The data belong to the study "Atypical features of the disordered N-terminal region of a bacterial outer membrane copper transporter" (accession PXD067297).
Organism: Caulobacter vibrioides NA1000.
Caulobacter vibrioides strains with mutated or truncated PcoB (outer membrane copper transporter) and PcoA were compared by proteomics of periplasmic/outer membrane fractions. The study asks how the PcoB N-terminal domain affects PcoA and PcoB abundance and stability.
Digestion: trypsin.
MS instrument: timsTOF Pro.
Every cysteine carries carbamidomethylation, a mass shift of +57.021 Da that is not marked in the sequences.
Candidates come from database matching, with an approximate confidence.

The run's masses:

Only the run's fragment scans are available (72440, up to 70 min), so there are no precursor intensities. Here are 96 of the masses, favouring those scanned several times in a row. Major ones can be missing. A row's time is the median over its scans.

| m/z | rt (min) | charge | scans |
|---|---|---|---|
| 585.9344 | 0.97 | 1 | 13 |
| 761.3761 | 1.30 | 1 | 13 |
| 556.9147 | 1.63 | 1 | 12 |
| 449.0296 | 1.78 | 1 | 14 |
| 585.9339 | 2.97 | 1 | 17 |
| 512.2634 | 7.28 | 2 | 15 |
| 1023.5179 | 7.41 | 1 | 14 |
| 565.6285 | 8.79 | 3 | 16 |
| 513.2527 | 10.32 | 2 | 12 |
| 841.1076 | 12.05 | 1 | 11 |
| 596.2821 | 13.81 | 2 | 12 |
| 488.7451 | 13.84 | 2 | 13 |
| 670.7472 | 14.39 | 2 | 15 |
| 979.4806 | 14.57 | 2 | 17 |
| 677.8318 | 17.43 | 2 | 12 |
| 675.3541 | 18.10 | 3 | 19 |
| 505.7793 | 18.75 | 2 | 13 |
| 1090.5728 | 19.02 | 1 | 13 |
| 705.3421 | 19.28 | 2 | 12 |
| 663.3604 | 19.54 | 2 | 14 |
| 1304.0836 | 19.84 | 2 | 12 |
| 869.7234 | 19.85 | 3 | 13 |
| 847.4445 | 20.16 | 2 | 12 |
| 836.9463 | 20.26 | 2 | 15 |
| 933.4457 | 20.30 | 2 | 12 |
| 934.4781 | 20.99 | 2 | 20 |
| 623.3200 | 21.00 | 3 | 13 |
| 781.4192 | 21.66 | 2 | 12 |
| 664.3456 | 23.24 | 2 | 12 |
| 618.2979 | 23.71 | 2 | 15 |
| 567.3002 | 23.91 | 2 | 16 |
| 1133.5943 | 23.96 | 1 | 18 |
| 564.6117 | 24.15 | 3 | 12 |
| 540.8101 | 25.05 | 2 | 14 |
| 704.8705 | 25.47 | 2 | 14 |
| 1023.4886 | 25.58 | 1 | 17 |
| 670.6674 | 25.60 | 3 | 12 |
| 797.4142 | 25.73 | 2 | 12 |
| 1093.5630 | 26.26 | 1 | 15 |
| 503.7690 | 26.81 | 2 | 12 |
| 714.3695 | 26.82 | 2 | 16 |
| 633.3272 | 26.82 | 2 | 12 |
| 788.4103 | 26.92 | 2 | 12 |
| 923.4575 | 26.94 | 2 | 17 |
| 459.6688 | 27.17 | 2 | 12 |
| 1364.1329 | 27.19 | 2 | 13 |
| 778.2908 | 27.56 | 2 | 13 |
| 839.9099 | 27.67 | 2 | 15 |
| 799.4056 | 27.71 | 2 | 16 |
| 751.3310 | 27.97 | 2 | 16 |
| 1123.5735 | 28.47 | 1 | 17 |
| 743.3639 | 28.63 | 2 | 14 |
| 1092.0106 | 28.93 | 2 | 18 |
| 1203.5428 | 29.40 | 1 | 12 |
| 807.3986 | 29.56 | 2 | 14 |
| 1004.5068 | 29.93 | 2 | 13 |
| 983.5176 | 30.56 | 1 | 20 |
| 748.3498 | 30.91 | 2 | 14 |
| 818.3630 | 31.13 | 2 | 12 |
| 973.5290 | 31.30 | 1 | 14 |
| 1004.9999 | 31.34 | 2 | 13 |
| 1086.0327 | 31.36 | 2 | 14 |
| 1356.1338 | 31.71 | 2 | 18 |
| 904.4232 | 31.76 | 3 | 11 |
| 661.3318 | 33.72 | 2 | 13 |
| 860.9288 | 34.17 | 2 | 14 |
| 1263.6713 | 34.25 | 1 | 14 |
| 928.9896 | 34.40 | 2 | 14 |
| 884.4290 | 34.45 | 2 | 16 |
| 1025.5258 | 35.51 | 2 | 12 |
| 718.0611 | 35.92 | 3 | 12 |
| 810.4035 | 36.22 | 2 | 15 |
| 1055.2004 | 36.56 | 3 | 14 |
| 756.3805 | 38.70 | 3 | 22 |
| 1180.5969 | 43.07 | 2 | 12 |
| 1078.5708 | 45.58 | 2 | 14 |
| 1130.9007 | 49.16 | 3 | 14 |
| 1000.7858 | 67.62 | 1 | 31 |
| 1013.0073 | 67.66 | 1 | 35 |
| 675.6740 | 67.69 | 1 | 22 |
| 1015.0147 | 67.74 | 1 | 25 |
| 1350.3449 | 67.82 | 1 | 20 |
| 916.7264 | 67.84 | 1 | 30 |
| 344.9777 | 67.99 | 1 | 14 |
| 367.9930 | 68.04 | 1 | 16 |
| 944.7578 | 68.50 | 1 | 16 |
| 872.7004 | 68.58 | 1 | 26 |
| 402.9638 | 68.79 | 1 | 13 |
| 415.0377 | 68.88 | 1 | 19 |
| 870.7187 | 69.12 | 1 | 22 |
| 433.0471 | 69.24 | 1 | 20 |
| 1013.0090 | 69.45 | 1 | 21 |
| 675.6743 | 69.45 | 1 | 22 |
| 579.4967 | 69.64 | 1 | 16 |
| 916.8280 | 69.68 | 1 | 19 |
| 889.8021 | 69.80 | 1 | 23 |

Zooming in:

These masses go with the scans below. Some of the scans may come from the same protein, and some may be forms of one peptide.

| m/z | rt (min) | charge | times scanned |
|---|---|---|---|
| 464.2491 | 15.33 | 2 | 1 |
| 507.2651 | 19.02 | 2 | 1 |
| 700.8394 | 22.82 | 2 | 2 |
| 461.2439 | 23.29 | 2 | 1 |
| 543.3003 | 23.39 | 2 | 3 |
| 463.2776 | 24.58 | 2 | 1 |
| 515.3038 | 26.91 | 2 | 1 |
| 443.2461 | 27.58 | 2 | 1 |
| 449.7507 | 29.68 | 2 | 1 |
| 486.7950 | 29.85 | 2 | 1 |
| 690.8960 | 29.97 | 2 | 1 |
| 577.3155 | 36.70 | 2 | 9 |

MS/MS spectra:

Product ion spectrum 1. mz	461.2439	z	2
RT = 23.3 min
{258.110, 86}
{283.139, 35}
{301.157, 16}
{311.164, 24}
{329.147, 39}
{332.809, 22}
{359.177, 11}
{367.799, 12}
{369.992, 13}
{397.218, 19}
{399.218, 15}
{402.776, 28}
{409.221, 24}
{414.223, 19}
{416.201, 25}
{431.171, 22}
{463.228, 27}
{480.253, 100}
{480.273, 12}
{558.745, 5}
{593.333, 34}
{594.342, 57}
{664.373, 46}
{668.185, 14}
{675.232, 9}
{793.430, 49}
Possible peptides: {"AGEALASFR": "99%"}
Protein: Tetratricopeptide repeat family protein (CCNA_01479, A0A0H3C7F9)
What each peak is: 480.25 is y4, 258.11 is b3, 793.43 is y7, 664.37 is y6, 329.15 is b4, 593.33 is y5, 463.23 is y4-NH3, 409.22 is y3, 397.22 is y7(2+)

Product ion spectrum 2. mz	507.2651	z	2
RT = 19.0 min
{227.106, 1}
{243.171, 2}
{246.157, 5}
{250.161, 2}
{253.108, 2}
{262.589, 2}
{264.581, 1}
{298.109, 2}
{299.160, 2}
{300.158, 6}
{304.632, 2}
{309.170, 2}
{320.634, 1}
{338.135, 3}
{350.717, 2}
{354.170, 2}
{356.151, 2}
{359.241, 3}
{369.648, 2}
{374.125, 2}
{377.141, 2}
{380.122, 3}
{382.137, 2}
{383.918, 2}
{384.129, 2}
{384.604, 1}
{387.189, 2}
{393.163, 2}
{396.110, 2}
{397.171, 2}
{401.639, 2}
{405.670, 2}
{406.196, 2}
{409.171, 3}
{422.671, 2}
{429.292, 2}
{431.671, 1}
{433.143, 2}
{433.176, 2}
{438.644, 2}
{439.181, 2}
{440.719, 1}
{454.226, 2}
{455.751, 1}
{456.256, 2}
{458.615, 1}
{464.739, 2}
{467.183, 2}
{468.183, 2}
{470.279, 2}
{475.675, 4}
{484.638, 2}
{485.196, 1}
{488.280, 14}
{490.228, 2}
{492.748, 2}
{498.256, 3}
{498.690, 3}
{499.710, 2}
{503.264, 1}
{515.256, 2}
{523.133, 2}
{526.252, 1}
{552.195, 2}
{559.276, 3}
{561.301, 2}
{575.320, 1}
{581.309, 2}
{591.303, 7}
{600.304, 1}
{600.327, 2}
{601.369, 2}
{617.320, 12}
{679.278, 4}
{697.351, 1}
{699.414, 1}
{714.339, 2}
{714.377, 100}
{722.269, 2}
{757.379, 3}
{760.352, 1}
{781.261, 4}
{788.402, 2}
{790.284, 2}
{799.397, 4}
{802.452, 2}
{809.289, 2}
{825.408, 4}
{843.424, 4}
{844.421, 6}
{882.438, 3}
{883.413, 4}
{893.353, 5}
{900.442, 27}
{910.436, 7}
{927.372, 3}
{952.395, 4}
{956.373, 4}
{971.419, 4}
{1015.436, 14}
Possible peptides: {"IADPEAEIR": "90%"}
Protein: Tetratricopeptide repeat family protein (CCNA_03228, A0A0H3CBU7)
What each peak is: 714.38 is y6, 900.44 is y8, 488.28 is y4, 617.32 is y5, 300.16 is b3, 883.41 is y8-NH3, 882.44 is y8-H2O, 498.26 is precursor-H2O(2+), 309.17 is y5(2+), 406.20 is y7-H2O(2+), 470.28 is y4-H2O, 526.25 is b5, 697.35 is y6-NH3, 600.30 is y5-NH3

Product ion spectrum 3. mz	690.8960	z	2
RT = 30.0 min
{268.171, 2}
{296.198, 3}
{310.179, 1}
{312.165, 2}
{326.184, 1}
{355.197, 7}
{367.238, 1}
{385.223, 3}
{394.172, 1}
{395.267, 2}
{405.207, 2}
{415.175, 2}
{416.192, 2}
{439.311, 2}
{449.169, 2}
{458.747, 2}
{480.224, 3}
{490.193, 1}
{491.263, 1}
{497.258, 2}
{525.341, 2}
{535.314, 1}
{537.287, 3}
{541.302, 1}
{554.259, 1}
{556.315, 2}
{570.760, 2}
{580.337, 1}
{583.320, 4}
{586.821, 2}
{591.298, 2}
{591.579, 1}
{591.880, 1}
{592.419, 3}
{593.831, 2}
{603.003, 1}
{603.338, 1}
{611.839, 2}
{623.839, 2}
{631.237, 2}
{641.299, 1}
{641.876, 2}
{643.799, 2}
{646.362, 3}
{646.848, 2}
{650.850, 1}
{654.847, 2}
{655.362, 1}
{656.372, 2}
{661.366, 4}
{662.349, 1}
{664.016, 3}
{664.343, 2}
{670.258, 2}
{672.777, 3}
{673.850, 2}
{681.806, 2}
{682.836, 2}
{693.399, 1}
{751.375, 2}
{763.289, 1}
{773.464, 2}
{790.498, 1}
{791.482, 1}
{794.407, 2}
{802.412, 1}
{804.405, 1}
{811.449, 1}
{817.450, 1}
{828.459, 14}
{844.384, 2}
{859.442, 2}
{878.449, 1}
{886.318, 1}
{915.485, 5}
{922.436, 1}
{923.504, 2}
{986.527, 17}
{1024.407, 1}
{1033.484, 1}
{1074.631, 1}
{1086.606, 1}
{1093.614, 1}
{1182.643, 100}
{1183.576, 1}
Possible peptides: {"VVPVASPQLTVDR": "99%"}
Protein: Vacuolar membrane protease (CCNA_03445, A0A0H3CEY6)
What each peak is: 1182.64 is y11, 986.53 is y9, 828.46 is y7, 355.20 is internal PVAS, 915.49 is y8, 583.32 is y11-NH3(2+), 296.20 is b3, 395.27 is b4, 603.34 is y5, 535.31 is b6-H2O, 1074.63 is b11-NH3

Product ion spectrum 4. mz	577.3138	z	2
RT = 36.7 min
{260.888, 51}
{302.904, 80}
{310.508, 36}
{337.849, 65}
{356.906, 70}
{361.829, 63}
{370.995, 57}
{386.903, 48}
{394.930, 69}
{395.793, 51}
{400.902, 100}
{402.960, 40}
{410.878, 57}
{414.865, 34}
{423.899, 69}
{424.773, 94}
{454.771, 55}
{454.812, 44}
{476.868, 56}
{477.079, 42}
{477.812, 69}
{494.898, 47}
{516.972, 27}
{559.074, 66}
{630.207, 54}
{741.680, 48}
Possible peptides: no confident match

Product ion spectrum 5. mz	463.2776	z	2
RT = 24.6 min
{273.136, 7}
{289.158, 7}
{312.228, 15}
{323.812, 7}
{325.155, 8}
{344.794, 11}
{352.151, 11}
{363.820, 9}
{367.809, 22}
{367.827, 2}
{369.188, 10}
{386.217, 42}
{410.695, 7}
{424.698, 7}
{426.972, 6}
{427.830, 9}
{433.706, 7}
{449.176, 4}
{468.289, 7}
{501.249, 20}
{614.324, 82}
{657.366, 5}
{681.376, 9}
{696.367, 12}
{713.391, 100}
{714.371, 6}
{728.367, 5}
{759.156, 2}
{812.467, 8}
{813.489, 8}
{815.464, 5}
Possible peptides: {"LVVIDPNR": "99%"}
Protein: Tetratricopeptide repeat family protein (CCNA_01479, A0A0H3C7F9)
What each peak is: 713.39 is y6, 614.32 is y5, 386.22 is y3, 501.25 is y4, 312.23 is b3, 696.37 is y6-NH3, 369.19 is y3-NH3, 812.47 is y7, 289.16 is y2

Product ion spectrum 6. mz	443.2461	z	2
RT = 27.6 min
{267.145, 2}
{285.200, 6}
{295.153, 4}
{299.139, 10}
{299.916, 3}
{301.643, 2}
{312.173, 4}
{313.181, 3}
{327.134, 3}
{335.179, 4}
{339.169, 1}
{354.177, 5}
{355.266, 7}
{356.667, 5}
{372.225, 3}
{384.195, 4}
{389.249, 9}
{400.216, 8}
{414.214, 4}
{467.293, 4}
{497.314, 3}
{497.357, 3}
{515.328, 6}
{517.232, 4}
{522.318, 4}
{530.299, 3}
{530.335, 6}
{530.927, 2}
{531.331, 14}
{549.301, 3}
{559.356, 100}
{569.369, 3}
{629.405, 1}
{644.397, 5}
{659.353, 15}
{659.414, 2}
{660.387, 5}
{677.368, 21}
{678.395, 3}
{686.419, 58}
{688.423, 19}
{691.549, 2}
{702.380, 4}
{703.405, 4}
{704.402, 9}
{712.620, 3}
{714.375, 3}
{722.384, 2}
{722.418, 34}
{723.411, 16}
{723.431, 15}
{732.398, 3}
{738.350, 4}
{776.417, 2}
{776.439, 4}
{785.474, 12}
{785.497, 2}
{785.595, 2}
Possible peptides: {"YYGLLTR": "80%"}
Protein: Vacuolar membrane protease (CCNA_03445, A0A0H3CEY6), if the peptide is right
What each peak is: 559.36 is y5, 722.42 is y6, 299.14 is a2, 389.25 is y3, 704.40 is y6-H2O, 327.13 is b2, 372.23 is y3-NH3

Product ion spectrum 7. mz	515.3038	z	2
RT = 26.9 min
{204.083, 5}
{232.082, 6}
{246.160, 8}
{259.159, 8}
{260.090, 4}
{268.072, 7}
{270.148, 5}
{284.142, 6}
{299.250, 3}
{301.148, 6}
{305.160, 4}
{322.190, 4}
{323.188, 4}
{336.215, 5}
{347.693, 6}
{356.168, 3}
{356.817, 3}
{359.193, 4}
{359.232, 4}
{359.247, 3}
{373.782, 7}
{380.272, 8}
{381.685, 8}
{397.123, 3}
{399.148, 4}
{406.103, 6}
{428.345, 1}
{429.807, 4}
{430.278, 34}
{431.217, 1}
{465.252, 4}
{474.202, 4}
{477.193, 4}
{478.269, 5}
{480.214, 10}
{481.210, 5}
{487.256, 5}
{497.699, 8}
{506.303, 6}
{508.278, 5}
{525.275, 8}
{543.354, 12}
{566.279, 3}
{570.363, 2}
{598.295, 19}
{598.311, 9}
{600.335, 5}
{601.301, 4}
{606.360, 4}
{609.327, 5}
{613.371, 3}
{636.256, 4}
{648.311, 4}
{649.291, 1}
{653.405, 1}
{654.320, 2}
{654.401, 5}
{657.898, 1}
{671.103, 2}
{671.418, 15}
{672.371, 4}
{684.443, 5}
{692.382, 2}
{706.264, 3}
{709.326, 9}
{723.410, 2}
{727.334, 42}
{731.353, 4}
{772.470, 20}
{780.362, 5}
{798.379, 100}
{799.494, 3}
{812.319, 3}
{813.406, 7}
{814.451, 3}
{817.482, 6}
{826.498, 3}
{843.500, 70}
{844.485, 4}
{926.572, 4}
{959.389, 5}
Possible peptides: {"SVATQLALAR": "99%"}
Protein: Tetratricopeptide repeat family protein (CCNA_01479, A0A0H3C7F9)
What each peak is: 843.50 is y8, 430.28 is y4, 772.47 is y7, 671.42 is y6, 543.35 is y5, 246.16 is y2, 506.30 is precursor-H2O(2+), 654.40 is y6-NH3, 336.22 is y6(2+), 600.34 is b6, 487.26 is b5, 359.19 is b4, 359.25 is y3

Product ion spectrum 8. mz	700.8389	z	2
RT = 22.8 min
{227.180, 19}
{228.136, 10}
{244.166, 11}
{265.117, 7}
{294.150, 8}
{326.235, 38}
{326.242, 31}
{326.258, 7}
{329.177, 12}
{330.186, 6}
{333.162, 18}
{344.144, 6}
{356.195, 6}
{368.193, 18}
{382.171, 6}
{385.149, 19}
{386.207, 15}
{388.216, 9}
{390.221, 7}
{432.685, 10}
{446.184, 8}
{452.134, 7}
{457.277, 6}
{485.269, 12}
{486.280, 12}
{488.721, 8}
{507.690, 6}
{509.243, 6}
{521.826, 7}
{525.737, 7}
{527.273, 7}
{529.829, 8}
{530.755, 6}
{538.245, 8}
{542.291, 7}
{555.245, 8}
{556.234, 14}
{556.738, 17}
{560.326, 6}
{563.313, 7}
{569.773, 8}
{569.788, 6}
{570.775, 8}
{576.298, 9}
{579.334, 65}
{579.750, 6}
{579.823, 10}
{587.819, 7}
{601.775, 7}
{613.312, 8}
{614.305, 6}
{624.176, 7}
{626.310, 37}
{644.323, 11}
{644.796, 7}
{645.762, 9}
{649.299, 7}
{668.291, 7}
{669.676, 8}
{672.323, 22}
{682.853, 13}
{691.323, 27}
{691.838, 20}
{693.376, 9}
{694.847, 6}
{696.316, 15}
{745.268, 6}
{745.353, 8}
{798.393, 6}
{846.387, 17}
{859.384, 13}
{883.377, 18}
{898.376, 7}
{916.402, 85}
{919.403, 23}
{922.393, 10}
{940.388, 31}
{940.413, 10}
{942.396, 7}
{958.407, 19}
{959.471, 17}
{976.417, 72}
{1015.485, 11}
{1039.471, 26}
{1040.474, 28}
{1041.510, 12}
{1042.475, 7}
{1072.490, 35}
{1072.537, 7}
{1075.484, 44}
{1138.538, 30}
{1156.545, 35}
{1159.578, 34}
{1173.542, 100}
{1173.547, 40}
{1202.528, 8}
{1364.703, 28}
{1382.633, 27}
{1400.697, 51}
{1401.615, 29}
Possible peptides: {"NLTGVGYEEYQK": "99%"}
Protein: TonB-dependent receptor (CCNA_00170, A0A0H3C649)
What each peak is: 1173.54 is y10, 916.40 is y7, 1072.49 is y9, 691.84 is precursor-H2O(2+), 368.19 is b4-H2O, 386.21 is b4, 696.32 is y5, 859.38 is y6, 329.18 is b3, 485.27 is b5, 1015.49 is y8, 228.14 is b2, 898.38 is y7-H2O, 542.29 is b6, 457.28 is a5

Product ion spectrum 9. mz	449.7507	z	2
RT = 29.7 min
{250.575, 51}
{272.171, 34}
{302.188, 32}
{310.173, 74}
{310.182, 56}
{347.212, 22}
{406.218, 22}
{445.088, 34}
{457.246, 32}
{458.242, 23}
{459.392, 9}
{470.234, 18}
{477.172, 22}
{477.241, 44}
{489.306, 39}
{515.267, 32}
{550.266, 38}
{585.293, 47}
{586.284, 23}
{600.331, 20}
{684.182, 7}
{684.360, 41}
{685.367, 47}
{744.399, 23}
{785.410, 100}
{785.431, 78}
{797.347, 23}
Possible peptides: {"LTVAGFYK": "85%"}
Protein: TonB-dependent receptor (CCNA_00170, A0A0H3C649)
What each peak is: 785.41 is y7, 310.17 is y2, 585.29 is y5, 684.36 is y6, 457.25 is y3

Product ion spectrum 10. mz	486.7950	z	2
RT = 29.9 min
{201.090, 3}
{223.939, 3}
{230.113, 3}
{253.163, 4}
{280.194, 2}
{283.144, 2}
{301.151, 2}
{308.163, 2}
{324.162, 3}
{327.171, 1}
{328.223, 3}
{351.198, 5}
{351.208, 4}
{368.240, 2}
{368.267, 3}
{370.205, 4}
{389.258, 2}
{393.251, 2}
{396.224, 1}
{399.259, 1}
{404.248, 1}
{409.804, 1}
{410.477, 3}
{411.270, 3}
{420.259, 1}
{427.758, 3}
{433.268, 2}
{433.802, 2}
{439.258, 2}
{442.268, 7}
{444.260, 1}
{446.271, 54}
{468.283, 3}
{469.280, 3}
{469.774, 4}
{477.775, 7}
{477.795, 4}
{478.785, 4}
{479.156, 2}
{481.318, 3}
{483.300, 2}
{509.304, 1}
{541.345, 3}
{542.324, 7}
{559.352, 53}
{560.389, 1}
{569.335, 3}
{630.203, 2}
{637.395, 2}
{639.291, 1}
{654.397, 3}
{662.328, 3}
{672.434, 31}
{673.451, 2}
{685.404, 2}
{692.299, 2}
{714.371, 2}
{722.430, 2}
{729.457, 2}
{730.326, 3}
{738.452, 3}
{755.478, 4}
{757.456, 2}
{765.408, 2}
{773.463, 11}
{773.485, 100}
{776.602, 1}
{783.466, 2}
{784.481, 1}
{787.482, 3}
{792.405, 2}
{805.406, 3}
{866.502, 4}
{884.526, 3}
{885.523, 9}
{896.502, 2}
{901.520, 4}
Possible peptides: {"AQTLLGTIR": "99%"}
Protein: Tetratricopeptide repeat family protein (CCNA_01479, A0A0H3C7F9)
What each peak is: 773.49 is y7, 446.27 is y4, 559.35 is y5, 672.43 is y6, 442.27 is y8-H2O(2+), 542.32 is y5-NH3, 755.48 is y7-H2O, 477.80 is precursor-H2O(2+), 541.35 is y5-H2O, 230.11 is internal QT, 884.53 is y8-NH3, 328.22 is internal TLL, 283.14 is b3-H2O, 301.15 is b3, 389.26 is y3, 396.22 is b4-H2O, 509.30 is b5-H2O

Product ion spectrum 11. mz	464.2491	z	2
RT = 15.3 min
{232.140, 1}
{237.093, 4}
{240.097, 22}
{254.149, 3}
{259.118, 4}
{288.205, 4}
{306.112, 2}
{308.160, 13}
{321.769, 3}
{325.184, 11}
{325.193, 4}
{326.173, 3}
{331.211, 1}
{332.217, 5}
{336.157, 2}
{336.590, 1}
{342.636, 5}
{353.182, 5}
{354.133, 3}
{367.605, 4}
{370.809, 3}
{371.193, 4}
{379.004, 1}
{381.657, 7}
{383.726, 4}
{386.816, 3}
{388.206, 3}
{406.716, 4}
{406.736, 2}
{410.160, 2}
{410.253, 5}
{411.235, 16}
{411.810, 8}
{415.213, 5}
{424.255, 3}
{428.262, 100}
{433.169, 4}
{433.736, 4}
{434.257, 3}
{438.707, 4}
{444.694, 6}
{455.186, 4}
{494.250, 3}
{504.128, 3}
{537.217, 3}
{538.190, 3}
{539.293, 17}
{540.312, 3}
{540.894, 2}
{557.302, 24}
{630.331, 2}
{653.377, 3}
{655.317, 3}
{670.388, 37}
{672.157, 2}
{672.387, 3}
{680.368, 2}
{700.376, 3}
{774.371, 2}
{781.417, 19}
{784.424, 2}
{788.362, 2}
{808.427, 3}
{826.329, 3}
Possible peptides: {"EQLEPVGR": "99%"}
Protein: Tetratricopeptide repeat family protein (CCNA_01479, A0A0H3C7F9)
What each peak is: 428.26 is y4, 670.39 is y6, 557.30 is y5, 240.10 is b2-H2O, 781.42 is y7-NH3, 539.29 is y5-H2O, 411.24 is y4-NH3, 308.16 is internal EPV-H2O, 410.25 is y4-H2O, 353.18 is b3-H2O, 371.19 is b3, 326.17 is internal EPV, 254.15 is internal PVG, 331.21 is y3, 232.14 is y2

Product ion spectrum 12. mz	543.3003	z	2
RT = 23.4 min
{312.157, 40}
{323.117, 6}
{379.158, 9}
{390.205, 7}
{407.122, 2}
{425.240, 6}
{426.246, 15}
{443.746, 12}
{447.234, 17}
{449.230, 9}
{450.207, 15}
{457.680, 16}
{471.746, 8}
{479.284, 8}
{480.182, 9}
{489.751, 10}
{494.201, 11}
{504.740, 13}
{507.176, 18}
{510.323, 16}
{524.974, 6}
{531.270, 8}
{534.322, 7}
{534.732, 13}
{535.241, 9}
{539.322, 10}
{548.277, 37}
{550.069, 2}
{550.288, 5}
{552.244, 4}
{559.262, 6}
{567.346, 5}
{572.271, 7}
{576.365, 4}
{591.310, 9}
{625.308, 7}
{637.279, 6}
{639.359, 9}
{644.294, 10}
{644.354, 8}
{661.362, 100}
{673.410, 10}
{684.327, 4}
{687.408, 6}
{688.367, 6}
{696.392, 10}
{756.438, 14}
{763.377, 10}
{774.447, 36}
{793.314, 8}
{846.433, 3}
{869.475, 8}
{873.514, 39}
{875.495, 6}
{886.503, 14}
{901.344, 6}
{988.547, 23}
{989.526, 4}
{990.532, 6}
Possible peptides: {"PDVILTGASGR": "99%"}
Protein: Alpha/beta hydrolase family protein (CCNA_01943, A0A0H3C8L2)
What each peak is: 661.36 is y7, 312.16 is b3, 873.51 is y9, 548.28 is y6, 774.45 is y8, 988.55 is y10, 447.23 is y5, 756.44 is y8-H2O, 696.39 is b7, 639.36 is b6, 390.21 is y4, 425.24 is b4

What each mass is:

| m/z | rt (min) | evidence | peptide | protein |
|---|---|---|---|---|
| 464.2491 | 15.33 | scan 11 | EQLEPVGR | Tetratricopeptide repeat family protein (A0A0H3C7F9) |
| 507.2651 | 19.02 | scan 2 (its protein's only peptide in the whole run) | IADPEAEIR | Tetratricopeptide repeat family protein (A0A0H3CBU7) (rests on one peptide) |
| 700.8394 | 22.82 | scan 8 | NLTGVGYEEYQK | TonB-dependent receptor (A0A0H3C649) |
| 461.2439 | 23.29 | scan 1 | AGEALASFR | Tetratricopeptide repeat family protein (A0A0H3C7F9) |
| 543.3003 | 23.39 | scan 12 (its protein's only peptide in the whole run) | PDVILTGASGR | Alpha/beta hydrolase family protein (A0A0H3C8L2) (rests on one peptide) |
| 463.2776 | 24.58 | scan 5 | LVVIDPNR | Tetratricopeptide repeat family protein (A0A0H3C7F9) |
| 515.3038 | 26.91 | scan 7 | SVATQLALAR | Tetratricopeptide repeat family protein (A0A0H3C7F9) |
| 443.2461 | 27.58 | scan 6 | YYGLLTR (uncertain) | Vacuolar membrane protease (A0A0H3CEY6), if the peptide is right |
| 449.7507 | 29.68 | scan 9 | LTVAGFYK | TonB-dependent receptor (A0A0H3C649) |
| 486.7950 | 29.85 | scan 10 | AQTLLGTIR | Tetratricopeptide repeat family protein (A0A0H3C7F9) |
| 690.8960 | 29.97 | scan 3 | VVPVASPQLTVDR | Vacuolar membrane protease (A0A0H3CEY6) |
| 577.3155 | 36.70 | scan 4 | unknown | - |

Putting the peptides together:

- Scans 1, 5, 7, 10 and 11: 5 peptides of Tetratricopeptide repeat family protein (CCNA_01479, A0A0H3C7F9). These scans cover residues 232-239, 273-281, 352-359, 383-391 and 462-471 of its 687 residues.
- Scans 8 and 9: 2 peptides of TonB-dependent receptor (CCNA_00170, A0A0H3C649). These scans cover residues 673-680 and 852-863 of its 888 residues.